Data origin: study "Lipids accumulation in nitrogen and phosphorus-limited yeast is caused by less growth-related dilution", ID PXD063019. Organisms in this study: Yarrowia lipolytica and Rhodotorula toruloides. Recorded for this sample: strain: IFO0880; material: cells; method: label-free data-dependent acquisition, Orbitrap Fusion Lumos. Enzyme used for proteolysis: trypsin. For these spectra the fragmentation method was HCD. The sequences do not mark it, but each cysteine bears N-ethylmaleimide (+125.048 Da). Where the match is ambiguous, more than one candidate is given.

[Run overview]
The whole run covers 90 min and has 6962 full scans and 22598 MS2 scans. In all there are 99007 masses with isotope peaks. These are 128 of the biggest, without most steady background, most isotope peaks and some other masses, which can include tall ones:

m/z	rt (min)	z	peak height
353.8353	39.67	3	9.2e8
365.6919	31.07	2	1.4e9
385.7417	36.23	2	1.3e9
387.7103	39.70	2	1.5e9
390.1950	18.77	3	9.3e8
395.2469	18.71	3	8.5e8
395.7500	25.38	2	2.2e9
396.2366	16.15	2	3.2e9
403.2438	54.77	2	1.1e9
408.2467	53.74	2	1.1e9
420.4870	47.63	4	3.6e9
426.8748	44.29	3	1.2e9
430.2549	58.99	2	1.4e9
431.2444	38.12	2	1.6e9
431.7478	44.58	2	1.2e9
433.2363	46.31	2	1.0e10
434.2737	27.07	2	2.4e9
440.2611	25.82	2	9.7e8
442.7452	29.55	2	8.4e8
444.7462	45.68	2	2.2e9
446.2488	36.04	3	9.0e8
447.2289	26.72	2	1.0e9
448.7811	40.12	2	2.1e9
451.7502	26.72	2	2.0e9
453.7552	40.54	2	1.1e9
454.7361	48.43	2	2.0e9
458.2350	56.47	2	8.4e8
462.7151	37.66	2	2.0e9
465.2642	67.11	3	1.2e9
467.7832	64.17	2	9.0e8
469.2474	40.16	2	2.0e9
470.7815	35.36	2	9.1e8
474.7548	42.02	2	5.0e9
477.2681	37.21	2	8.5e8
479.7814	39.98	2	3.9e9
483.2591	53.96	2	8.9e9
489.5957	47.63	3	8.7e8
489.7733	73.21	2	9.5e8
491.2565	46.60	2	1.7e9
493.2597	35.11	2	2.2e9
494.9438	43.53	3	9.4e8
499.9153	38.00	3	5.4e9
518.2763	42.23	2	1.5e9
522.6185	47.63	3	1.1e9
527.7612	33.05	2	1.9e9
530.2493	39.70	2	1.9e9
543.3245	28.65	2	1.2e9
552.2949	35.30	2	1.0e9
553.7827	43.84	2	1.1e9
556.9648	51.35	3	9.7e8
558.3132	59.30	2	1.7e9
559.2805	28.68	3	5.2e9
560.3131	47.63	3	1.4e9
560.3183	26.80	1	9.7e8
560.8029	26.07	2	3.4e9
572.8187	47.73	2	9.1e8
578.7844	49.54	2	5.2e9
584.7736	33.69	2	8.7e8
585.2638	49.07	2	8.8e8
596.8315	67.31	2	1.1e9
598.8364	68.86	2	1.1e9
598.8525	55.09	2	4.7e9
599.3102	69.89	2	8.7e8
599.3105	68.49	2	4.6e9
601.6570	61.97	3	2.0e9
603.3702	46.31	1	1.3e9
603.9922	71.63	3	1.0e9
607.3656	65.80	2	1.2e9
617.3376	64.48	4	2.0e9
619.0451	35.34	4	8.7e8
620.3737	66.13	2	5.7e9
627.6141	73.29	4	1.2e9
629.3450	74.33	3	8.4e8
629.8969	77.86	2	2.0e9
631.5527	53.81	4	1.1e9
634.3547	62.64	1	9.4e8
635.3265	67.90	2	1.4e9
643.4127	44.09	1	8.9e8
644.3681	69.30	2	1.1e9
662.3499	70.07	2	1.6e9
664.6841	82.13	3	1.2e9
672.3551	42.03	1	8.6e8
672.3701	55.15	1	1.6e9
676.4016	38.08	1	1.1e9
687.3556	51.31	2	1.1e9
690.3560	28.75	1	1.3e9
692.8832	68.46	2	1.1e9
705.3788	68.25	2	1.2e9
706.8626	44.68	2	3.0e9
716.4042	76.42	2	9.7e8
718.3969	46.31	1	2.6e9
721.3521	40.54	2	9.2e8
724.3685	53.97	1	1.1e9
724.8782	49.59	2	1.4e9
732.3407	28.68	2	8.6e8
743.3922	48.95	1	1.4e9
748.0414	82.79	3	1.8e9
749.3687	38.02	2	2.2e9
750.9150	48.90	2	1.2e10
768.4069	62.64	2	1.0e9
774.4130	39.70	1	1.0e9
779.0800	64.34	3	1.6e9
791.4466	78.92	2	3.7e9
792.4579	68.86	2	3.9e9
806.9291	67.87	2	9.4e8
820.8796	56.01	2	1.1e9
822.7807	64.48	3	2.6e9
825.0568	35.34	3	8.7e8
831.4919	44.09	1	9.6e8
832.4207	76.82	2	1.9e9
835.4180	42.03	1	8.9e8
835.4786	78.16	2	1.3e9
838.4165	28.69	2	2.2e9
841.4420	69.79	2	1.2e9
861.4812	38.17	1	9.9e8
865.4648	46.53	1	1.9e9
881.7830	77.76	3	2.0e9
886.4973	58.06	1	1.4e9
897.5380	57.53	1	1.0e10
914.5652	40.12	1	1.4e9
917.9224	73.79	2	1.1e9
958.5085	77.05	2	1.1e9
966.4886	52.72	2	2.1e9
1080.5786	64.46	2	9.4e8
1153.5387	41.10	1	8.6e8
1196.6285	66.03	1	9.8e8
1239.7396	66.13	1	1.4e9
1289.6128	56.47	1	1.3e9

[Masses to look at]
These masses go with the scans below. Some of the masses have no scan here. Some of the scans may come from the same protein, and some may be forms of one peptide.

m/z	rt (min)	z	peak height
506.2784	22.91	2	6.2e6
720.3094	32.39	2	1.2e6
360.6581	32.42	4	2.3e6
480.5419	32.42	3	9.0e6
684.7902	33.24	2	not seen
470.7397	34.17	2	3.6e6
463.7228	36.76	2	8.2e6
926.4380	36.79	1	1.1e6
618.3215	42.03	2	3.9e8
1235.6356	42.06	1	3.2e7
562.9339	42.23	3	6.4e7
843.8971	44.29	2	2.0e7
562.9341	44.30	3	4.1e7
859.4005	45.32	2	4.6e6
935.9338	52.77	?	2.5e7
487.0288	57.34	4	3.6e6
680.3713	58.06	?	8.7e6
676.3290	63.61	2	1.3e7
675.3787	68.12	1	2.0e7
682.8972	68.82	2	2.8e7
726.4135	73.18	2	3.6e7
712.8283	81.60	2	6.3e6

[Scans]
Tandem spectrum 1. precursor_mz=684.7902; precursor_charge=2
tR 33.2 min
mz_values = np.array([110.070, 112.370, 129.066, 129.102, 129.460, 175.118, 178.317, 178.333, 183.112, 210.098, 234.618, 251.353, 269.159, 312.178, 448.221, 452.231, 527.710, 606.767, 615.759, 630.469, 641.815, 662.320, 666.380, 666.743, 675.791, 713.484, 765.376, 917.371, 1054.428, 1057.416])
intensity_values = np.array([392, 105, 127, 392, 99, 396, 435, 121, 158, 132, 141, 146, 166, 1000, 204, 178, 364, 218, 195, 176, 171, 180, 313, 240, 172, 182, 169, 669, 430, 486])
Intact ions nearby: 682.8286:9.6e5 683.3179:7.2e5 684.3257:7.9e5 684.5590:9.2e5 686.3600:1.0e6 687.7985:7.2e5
Marked peaks: y1 +R (175.118) | y2 +H (312.178) | y6 (917.371) | y7 +H (1054.428) | y7++ (527.710) | b2 +GA (129.066) | b5 +SVH (452.231) | b9 (1057.416) | parent-H2O++ (675.791) | imm H (110.070)
Potential peptides: {"GASVHCFDDHR": "99%"}
From: Pentafunctional AROM polypeptide (FGENESH: predicted gene_5.443, A0A0K3CEP5)

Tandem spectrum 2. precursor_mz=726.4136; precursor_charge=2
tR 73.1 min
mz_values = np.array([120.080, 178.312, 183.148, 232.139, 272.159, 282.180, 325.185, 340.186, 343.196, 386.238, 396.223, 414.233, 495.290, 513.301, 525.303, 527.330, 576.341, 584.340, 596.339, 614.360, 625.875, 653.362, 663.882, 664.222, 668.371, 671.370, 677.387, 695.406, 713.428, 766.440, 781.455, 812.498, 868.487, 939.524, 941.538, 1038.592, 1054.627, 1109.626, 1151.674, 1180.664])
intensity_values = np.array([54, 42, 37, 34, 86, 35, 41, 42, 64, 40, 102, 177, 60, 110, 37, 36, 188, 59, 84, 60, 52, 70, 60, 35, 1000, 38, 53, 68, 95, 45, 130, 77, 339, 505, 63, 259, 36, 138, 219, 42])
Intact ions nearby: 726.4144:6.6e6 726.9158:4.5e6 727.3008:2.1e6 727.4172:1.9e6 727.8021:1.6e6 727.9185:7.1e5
Marked peaks: y2 +GR (232.139) | y6 (668.371) | y7 +L (781.455) | y8 +S (868.487) | y9 +A (939.524) | y10 +V (1038.592) | y11 +A (1109.626) | y12 +A (1180.664) | b3 +SAL (272.159) | b4 +A (343.196) | b5 +A (414.233) | b6 +V (513.301) | b7 +A (584.340) | b8 +S (671.370) | b4-H2O (325.185) | b5-H2O (396.223) | b6-H2O (495.290) | b8-H2O (653.362) | b9-H2O (766.440) | a5 (386.238) | PLE internal (340.186)
Potential peptides: {"SALAAVASLPPLEGR": "99%"}
From: Pentafunctional AROM polypeptide (FGENESH: predicted gene_5.443, A0A0K3CEP5)

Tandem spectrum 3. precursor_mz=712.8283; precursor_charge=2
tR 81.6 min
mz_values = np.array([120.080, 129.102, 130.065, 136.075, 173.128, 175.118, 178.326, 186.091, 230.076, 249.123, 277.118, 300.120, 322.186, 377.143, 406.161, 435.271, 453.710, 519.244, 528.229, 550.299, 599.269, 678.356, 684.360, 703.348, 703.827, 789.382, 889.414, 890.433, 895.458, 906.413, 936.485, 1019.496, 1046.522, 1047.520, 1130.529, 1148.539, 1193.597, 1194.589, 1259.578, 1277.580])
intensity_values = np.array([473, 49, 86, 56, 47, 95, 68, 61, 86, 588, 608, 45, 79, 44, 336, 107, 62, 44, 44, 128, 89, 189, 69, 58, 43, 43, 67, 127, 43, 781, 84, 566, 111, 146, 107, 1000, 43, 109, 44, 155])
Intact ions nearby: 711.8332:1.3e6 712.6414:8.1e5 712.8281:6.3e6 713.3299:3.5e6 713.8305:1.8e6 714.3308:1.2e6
Marked peaks: y1 +R (175.118) | y2 +F (322.186) | y3 +L (435.271) | y4 +D (550.299) | y5 +Q (678.356) | y6 +C (906.413) | y6++ (453.710) | y7 +L (1019.496) | y8 +E (1148.539) | y9 +E (1277.580) | b2 +FE (277.118) | b3 +E (406.161) | b4 +L (519.244) | y8-H2O (1130.529) | y9-H2O (1259.578) | a2 (249.123) | parent-H2O++ (703.827) | imm F (120.080)
Potential peptides: {"FEELCQDLFR": "99%"}
From: Heat shock protein 70 family (AAT19DRAFT_9983, A0A2T0A1H5)

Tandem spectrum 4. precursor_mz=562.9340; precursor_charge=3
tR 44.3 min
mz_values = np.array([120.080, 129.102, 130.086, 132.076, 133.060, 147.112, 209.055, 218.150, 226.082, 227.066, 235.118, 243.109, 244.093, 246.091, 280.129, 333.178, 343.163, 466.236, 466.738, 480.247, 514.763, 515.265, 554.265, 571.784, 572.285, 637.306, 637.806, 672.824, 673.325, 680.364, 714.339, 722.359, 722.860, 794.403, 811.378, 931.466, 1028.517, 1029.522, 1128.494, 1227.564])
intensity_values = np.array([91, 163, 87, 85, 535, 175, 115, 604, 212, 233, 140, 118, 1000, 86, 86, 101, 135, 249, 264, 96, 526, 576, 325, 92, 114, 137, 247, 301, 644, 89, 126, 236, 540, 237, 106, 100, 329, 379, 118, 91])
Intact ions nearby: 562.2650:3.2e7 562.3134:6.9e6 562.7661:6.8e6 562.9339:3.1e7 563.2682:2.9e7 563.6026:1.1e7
Marked peaks: y1 +K (147.112) | y2 +A (218.150) | y3 +D (333.178) | y4 +F (480.247) | y6 +TV (680.364) | y7 +N (794.403) | y8 +H (931.466) | y8++ (466.236) | y9 +P (1028.517) | y9++ (514.763) | y10++ +N (571.784) | y11++ +M (637.306) | y12++ +A (672.824) | y13++ +V (722.359) | b2 +N[+0.9840]Q (244.093) | b3 +V (343.163) | y1-H2O (129.102) | y1-NH3 (130.086) | b2-H2O (226.082) | b2-NH3 (227.066) | PH internal (235.118) | MN internal (246.091) | imm F (120.080) | y8++ isotope (466.738) | y9++ isotope (515.265) | y10++ isotope (572.285) | y9 isotope (1029.522)
Potential peptides: {"N[+0.9840]QVAMNPHNTVFDAK": "80%", "NQ[+0.9840]VAMNPHNTVFDAK": "20%"}
Too few site-determining ions to place the modification firmly.
From: Heat shock protein 70 family (AAT19DRAFT_9983, A0A2T0A1H5)

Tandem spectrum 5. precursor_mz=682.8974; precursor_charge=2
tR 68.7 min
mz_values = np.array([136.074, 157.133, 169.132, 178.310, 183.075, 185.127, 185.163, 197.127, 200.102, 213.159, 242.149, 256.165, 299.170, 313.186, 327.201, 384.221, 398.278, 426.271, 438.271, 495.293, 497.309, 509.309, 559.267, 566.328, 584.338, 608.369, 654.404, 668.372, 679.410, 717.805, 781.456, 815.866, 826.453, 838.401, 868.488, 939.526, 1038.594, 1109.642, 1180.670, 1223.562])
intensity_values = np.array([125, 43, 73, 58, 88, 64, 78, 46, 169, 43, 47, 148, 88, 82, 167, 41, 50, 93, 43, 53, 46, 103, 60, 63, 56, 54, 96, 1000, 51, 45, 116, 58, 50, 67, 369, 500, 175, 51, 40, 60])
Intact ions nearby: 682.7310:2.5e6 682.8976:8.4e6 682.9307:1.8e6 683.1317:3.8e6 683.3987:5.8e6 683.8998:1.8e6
Against scan 2, this peptide measures about 87.03 Da lighter. The peaks in common include that scan's y6, y7, y8, y9, y10, y11 and y12. Shifted by that mass: scan 2's b3 to 185.127 (b2 here), b4 to 256.165 (b3 here), b5 to 327.201 (b4 here), b6 to 426.271 (b5 here), b7 to 497.309 (b6 here).
Marked peaks: y6 (668.372) | y7 +L (781.456) | y8 +S (868.488) | y9 +A (939.526) | y10 +V (1038.594) | y11 +A (1109.642) | y12 +A (1180.670) | b2 +AL (185.127) | b3 +A (256.165) | b4 +A (327.201) | b5 +V (426.271) | b6 +A (497.309) | b7 +S (584.338) | b7-H2O (566.328) | b8-H2O (679.410) | a2 (157.133) | a5 (398.278) | AAV internal (242.149) | AAVA internal (313.186)
Potential peptides: {"ALAAVASLPPLEGR": "99%"}
From: Pentafunctional AROM polypeptide (FGENESH: predicted gene_5.443, A0A0K3CEP5)

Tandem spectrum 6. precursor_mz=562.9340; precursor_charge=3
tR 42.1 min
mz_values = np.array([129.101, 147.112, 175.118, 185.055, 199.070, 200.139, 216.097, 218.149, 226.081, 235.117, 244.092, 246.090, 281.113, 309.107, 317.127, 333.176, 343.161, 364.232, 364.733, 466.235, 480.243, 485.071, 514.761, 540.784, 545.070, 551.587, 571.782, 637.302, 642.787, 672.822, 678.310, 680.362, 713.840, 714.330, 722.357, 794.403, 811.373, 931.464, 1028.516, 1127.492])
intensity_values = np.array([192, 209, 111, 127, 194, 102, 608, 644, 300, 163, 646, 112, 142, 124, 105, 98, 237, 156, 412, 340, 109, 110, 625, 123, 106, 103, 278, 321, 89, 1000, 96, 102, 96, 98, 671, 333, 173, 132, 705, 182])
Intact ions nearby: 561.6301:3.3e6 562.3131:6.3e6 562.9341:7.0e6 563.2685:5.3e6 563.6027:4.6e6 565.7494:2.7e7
Marked peaks: y1 +K (147.112) | y2 +A (218.149) | y3 +D (333.176) | y4 +F (480.243) | y6 +TV (680.362) | y7 +N (794.403) | y8 +H (931.464) | y8++ (466.235) | y9 +P (1028.516) | y9++ (514.761) | y10++ +N (571.782) | y11++ +M (637.302) | y12++ +A (672.822) | y13++ +V (722.357) | b2 +N[+0.9840]Q (244.092) | b3 +V (343.161) | y1-H2O (129.101) | y2-H2O (200.139) | y13-NH3++ (713.840) | b2-H2O (226.081) | a2 (216.097) | PH internal (235.117) | MN internal (246.090) | AMN internal (317.127)
Potential peptides: {"N[+0.9840]QVAMNPHNTVFDAK": "70%", "NQ[+0.9840]VAMNPHNTVFDAK": "30%"}
Too few site-determining ions to place the modification firmly.
From: Heat shock protein 70 family (AAT19DRAFT_9983, A0A2T0A1H5)

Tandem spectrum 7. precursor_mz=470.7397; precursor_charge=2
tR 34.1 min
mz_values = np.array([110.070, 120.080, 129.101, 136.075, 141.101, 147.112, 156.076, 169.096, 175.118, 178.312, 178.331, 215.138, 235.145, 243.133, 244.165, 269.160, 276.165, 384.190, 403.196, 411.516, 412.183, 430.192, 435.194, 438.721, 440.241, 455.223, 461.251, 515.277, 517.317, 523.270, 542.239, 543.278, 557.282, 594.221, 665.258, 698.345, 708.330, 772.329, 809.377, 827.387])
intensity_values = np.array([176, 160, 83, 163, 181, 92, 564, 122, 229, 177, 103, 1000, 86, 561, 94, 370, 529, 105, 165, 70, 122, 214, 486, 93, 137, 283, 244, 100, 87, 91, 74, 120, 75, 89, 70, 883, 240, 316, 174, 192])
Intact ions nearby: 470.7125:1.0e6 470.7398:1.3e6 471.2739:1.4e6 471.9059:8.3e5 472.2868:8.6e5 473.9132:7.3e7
Marked peaks: y1 +H (156.076) | y2 +I (269.160) | y3 +D (384.190) | y4 +A (455.223) | y7 +SGV (698.345) | y8 +E (827.387) | b2 +LE (243.133) | b6 (557.282) | y8-H2O (809.377) | a2 (215.138) | imm H (110.070)
Potential peptides: {"LESGVADIH": "99%"}
From: Pentafunctional AROM polypeptide (FGENESH: predicted gene_5.443, A0A0K3CEP5)

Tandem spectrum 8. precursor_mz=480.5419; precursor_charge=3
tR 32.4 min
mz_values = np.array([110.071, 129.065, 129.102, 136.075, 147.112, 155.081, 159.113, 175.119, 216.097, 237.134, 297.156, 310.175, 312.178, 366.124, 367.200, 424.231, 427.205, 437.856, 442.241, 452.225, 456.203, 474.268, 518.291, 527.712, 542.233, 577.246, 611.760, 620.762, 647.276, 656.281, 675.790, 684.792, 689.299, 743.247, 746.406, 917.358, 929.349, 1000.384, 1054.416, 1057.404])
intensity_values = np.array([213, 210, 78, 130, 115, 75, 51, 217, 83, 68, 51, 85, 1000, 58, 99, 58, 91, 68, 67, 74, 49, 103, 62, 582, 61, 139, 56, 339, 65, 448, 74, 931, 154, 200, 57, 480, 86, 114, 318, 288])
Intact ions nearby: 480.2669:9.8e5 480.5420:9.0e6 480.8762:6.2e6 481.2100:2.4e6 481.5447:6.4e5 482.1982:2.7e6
Against scan 1, this peptide measures about 71.04 Da heavier. The peaks in common include scan 1's y1, y2, y6, y7 and y7++.
Marked peaks: y1 +R (175.119) | y2 +H (312.178) | y3 +D (427.205) | y4 +D (542.233) | y5 +F (689.299) | y6 +C (917.358) | y7 +H (1054.416) | y7++ (527.712) | y8++ +V (577.246) | y9++ +S (620.762) | y10++ +A (656.281) | y10+++ (437.856) | y11++ +G (684.792) | b2 +AG (129.065) | y9-H2O++ (611.760) | y10-H2O++ (647.276) | y11-H2O++ (675.790) | GAS internal (216.097) | VH internal (237.134) | HC internal (366.124) | imm H (110.071)
Potential peptides: {"AGASVHCFDDHR": "99%"}
From: Pentafunctional AROM polypeptide (FGENESH: predicted gene_5.443, A0A0K3CEP5)

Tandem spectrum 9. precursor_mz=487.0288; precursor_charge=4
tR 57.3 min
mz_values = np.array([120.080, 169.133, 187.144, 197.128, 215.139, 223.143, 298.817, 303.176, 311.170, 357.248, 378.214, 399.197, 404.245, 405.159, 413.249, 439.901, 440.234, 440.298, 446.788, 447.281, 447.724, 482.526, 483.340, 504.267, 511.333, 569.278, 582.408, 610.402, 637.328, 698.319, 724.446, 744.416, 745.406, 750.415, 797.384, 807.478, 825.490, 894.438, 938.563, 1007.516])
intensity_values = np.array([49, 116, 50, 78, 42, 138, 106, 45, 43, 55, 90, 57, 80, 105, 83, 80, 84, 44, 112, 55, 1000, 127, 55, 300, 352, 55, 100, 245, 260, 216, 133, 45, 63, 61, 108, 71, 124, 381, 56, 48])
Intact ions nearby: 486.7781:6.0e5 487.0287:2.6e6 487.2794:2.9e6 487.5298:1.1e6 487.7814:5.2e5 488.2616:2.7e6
Marked peaks: y3 +GAR (303.176) | y4 +H (440.234) | y5 +E (569.278) | y6 +E (698.319) | y7 +V (797.384) | y7++ (399.197) | y8 +P (894.438) | y8++ (447.724) | y8+++ (298.817) | y9 +I (1007.516) | y9++ (504.267) | b4 (440.298) | b5 +A (511.333) | b6 +V (610.402) | b7 +N (724.446) | b8 +T (825.490) | b8++ (413.249) | b8-H2O (807.478) | b8-H2O++ (404.245) | a5 (483.340) | a6 (582.408) | parent-H2O++++ (482.526) | PV-CO internal (169.133) | TI-CO internal (187.144) | PV internal (197.128) | TI internal (215.139)
Potential peptides: {"RLIGAVNTIIPVEEHGAR": "99%"}
From: Pentafunctional AROM polypeptide (FGENESH: predicted gene_5.443, A0A0K3CEP5)

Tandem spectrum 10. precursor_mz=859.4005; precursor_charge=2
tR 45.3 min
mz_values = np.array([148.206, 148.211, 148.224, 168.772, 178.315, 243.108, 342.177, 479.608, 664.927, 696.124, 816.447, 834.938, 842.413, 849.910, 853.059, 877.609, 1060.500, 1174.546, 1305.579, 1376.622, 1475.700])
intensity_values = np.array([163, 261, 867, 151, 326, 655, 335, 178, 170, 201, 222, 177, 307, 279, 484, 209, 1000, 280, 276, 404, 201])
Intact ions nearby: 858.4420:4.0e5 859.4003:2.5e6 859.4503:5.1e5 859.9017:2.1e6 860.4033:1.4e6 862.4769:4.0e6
Marked peaks: y9 (1060.500) | y10 +N (1174.546) | y11 +M (1305.579) | y12 +A (1376.622) | y13 +V (1475.700) | b2 +NQ (243.108) | b3 +V (342.177)
Potential peptides: {"NQVAMNP[+15.9949]H[+15.9949]NTVFDAK": "40%"}
From: Heat shock protein 70 family (AAT19DRAFT_9983, A0A2T0A1H5), if the peptide is right

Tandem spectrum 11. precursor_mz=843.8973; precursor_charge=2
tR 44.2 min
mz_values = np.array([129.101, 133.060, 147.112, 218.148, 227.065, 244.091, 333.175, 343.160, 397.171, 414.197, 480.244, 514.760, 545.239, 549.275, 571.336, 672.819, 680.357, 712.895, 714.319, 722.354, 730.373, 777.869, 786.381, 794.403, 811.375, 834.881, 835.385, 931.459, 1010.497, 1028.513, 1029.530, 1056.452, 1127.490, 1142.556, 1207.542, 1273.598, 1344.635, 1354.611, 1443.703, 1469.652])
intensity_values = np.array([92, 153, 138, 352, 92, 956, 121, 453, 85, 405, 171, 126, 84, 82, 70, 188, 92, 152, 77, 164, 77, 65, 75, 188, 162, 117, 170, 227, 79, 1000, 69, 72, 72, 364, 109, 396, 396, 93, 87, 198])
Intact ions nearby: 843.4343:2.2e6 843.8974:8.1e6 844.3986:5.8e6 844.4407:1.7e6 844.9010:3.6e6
Marked peaks: y1 +K (147.112) | y2 +A (218.148) | y3 +D (333.175) | y4 +F (480.244) | y6 +TV (680.357) | y7 +N (794.403) | y8 +H (931.459) | y9 +P (1028.513) | y9++ (514.760) | y10 +N (1142.556) | y11 +M (1273.598) | y12 +A (1344.635) | y12++ (672.819) | y13 +V (1443.703) | y13++ (722.354) | y14++ +Q (786.381) | b2 +N[+0.9840]Q (244.091) | b3 +V (343.160) | b4 +A (414.197) | b5 +M (545.239) | b11 (1207.542) | b12 +F (1354.611) | b13 +D (1469.652) | y1-H2O (129.101) | y9-H2O (1010.497) | y14-NH3++ (777.869) | b2-NH3 (227.065) | b4-NH3 (397.171) | parent-H2O++ (834.881) | parent-NH3++ (835.385) | PHNTV internal (549.275)
Potential peptides: {"N[+0.9840]QVAMNPHNTVFDAK": "85%", "NQ[+0.9840]VAMNPHNTVFDAK": "15%"}
Too few site-determining ions to place the modification firmly.
From: Heat shock protein 70 family (AAT19DRAFT_9983, A0A2T0A1H5)

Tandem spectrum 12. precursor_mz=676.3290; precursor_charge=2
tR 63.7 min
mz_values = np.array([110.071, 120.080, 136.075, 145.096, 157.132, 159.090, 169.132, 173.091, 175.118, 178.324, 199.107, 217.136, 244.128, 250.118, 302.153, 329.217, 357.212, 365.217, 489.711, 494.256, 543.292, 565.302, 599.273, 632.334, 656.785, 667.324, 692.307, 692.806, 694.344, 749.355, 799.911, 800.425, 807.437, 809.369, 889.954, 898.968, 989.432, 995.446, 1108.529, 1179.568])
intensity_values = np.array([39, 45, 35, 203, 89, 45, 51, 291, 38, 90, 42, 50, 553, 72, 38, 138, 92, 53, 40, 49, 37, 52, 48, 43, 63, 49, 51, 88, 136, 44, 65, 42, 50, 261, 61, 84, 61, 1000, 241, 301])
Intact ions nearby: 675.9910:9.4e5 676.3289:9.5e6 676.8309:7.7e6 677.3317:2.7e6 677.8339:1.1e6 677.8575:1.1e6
Marked peaks: y3 +FAK (365.217) | y4 +E (494.256) | y5 +A (565.302) | y6 +E (694.344) | y7 +D (809.369) | y8 +W (995.446) | y9 +I (1108.529) | y10 +A (1179.568) | b2 +TA (173.091) | b3 +A (244.128) | b4 +I (357.212) | b5 +W (543.292) | y8-NH3++ (489.711) | a2 (145.096) | a4 (329.217) | parent-H2O++ (667.324) | imm F (120.080) | imm W (159.090)
Potential peptides: {"TAAIWDEAEFAK": "99%"}
From: Pentafunctional AROM polypeptide (FGENESH: predicted gene_5.443, A0A0K3CEP5)

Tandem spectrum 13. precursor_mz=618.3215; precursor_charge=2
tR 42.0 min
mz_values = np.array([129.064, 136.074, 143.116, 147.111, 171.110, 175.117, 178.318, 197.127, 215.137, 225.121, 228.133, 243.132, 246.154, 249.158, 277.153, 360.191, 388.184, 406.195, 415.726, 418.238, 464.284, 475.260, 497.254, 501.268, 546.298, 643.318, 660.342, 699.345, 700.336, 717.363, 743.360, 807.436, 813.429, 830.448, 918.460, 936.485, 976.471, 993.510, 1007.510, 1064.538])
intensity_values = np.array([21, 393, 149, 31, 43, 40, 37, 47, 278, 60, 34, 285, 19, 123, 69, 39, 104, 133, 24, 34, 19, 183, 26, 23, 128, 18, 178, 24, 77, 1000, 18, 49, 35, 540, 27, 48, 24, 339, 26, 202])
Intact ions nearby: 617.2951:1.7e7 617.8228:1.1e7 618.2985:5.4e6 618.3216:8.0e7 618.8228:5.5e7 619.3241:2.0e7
Marked peaks: y1 +R (175.117) | y2 +A (246.154) | y4 +TA (418.238) | y5 +G (475.260) | y6 +A (546.298) | y7 +N (660.342) | y8 +G (717.363) | y9 +L (830.448) | y9++ (415.726) | y10 +Y (993.510) | y10++ (497.254) | b2 +EL (243.132) | b3 +Y (406.195) | y7-NH3 (643.318) | y8-H2O (699.345) | y8-NH3 (700.336) | y9-NH3 (813.429) | y10-NH3 (976.471) | b2-H2O (225.121) | b3-H2O (388.184) | b4-H2O (501.268) | b7-H2O (743.360) | a2 (215.137) | AG internal (129.064) | LG-CO internal (143.116) | LG internal (171.110) | LY-CO internal (249.158) | LY internal (277.153) | imm Y (136.074)
Potential peptides: {"ELYLGNAGTAAR": "99%"}
From: Pentafunctional AROM polypeptide (FGENESH: predicted gene_5.443, A0A0K3CEP5)

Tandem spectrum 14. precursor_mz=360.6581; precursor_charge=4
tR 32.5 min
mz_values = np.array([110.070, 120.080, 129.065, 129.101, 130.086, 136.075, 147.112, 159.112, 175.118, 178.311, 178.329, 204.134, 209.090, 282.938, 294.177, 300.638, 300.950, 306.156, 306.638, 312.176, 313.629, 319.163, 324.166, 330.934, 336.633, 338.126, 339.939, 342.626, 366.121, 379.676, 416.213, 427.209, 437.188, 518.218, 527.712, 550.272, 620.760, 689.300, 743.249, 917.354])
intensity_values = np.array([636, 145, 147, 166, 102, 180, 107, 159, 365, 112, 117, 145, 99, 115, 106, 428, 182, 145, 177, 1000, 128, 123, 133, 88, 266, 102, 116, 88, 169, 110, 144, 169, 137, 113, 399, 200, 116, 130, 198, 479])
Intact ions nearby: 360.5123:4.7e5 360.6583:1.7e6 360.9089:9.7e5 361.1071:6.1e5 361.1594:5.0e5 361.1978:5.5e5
The same neutral mass as scan 8, in a different charge state and at about the same time. Recurring here: scan 8's b2, y1, y2, y3, y5, y6, y7++ and y9++.
Marked peaks: y1 +R (175.118) | y2 +H (312.176) | y3 +D (427.209) | y5 +FD (689.300) | y6 +C (917.354) | y7++ +H (527.712) | y9++ +SV (620.760) | b2 +AG (129.065) | SVH-H2O internal (306.156) | SVH internal (324.166) | HC-CO internal (338.126) | HC internal (366.121) | imm H (110.070) | imm F (120.080)
Potential peptides: {"AGASVHCFDDHR": "99%"}
From: Pentafunctional AROM polypeptide (FGENESH: predicted gene_5.443, A0A0K3CEP5)

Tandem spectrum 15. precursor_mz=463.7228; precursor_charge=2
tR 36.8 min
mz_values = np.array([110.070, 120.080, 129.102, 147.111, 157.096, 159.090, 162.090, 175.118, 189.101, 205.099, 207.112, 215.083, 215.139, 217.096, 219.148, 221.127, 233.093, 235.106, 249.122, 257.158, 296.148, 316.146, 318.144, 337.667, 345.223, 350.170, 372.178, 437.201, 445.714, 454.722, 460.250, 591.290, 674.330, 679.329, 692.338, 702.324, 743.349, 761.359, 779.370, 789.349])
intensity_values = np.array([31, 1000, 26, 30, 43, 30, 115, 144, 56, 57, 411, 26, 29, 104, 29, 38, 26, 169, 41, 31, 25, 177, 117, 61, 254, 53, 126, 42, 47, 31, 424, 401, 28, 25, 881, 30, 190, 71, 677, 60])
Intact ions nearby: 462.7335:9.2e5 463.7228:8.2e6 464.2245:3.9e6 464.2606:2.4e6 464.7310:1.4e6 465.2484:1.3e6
Marked peaks: y1 +R (175.118) | y3 +AV (345.223) | y4 +D (460.250) | y5 +M (591.290) | y5++ (296.148) | y6 +T (692.338) | y7 +S (779.370) | b2 +FS (235.106) | y2-NH3 (257.158) | y6-H2O (674.330) | y6-H2O++ (337.667) | y7-H2O (761.359) | b2-H2O (217.096) | b3-H2O (318.144) | a2 (207.112) | TM-CO internal (205.099) | TM-H2O internal (215.083) | TM internal (233.093) | imm F (120.080)
Potential peptides: {"FSTMDAVR": "99%"}
From: DNA replication licensing factor MCM5 (AAT19DRAFT_9972, A0A2T0A1G8)

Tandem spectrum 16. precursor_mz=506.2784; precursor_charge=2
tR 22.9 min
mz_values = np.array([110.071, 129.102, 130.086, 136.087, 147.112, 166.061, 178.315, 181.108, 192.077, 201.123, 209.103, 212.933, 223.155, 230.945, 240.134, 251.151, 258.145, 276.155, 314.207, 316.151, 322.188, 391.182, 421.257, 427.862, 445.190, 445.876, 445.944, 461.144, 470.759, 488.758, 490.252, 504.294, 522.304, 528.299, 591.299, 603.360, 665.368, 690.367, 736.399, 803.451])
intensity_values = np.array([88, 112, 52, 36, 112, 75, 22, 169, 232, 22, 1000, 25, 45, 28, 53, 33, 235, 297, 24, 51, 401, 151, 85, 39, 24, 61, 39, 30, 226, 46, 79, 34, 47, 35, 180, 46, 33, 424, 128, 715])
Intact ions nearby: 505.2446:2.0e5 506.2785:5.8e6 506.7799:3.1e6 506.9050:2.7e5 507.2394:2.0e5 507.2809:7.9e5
Marked peaks: y1 +K (147.112) | y2 +E (276.155) | y3 +D (391.182) | y4 +V (490.252) | y5 +T (591.299) | y6 +V (690.367) | y7 +I (803.451) | y8++ +H (470.759) | b2 +AH (209.103) | b3 +I (322.188) | b4 +V (421.257) | b5 +T (522.304) | b7 +VD (736.399) | y1-H2O (129.102) | y1-NH3 (130.086) | y2-H2O (258.145) | b5-H2O (504.294) | b6-H2O (603.360) | a2 (181.108) | VT internal (201.123) | HI-CO internal (223.155) | HI internal (251.151) | IVT internal (314.207) | TVD internal (316.151) | TVDE internal (445.190) | imm H (110.071)
Potential peptides: {"AHIVTVDEK": "99%"}
From: Pentafunctional AROM polypeptide (FGENESH: predicted gene_5.443, A0A0K3CEP5)

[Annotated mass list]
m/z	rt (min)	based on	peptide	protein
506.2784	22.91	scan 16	AHIVTVDEK	Pentafunctional AROM polypeptide (A0A0K3CEP5)
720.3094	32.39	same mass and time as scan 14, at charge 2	AGASVHCFDDHR	Pentafunctional AROM polypeptide (A0A0K3CEP5)
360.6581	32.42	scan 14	AGASVHCFDDHR	Pentafunctional AROM polypeptide (A0A0K3CEP5)
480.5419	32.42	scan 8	AGASVHCFDDHR	Pentafunctional AROM polypeptide (A0A0K3CEP5)
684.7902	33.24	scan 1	GASVHCFDDHR	Pentafunctional AROM polypeptide (A0A0K3CEP5)
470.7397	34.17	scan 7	LESGVADIH	Pentafunctional AROM polypeptide (A0A0K3CEP5)
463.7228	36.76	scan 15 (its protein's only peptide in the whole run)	FSTMDAVR	DNA replication licensing factor MCM5 (A0A2T0A1G8) (rests on one peptide)
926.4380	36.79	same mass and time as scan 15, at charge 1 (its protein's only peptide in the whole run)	FSTMDAVR	DNA replication licensing factor MCM5 (A0A2T0A1G8) (rests on one peptide)
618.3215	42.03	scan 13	ELYLGNAGTAAR	Pentafunctional AROM polypeptide (A0A0K3CEP5)
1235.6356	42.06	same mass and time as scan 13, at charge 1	ELYLGNAGTAAR	Pentafunctional AROM polypeptide (A0A0K3CEP5)
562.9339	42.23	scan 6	N[+0.9840]QVAMNPHNTVFDAK (site uncertain)	Heat shock protein 70 family (A0A2T0A1H5)
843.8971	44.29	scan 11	N[+0.9840]QVAMNPHNTVFDAK (site uncertain)	Heat shock protein 70 family (A0A2T0A1H5)
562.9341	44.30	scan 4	N[+0.9840]QVAMNPHNTVFDAK (site uncertain)	Heat shock protein 70 family (A0A2T0A1H5)
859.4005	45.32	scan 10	NQVAMNP[+15.9949]H[+15.9949]NTVFDAK (only a guess)	Heat shock protein 70 family (A0A2T0A1H5), if the peptide is right
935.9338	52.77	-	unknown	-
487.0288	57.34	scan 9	RLIGAVNTIIPVEEHGAR	Pentafunctional AROM polypeptide (A0A0K3CEP5)
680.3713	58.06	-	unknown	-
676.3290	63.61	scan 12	TAAIWDEAEFAK	Pentafunctional AROM polypeptide (A0A0K3CEP5)
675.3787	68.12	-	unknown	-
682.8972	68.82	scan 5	ALAAVASLPPLEGR	Pentafunctional AROM polypeptide (A0A0K3CEP5)
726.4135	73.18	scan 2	SALAAVASLPPLEGR	Pentafunctional AROM polypeptide (A0A0K3CEP5)
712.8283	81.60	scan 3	FEELCQDLFR	Heat shock protein 70 family (A0A2T0A1H5)

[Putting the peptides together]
- Scans 1, 2, 5, 7, 8, 9, 12, 13, 14 and 16: 9 peptides of Pentafunctional AROM polypeptide (FGENESH: predicted gene_5.443, A0A0K3CEP5). These scans cover residues 201-221, 260-268, 493-504, 742-756, 816-827 and 1422-1439 of its 1635 residues.
- Scans 3, 4, 6 and 11: 2 peptides of Heat shock protein 70 family (AAT19DRAFT_9983, A0A2T0A1H5). These scans cover residues 56-70 and 301-310 of its 663 residues. Scan 10 may belong here too.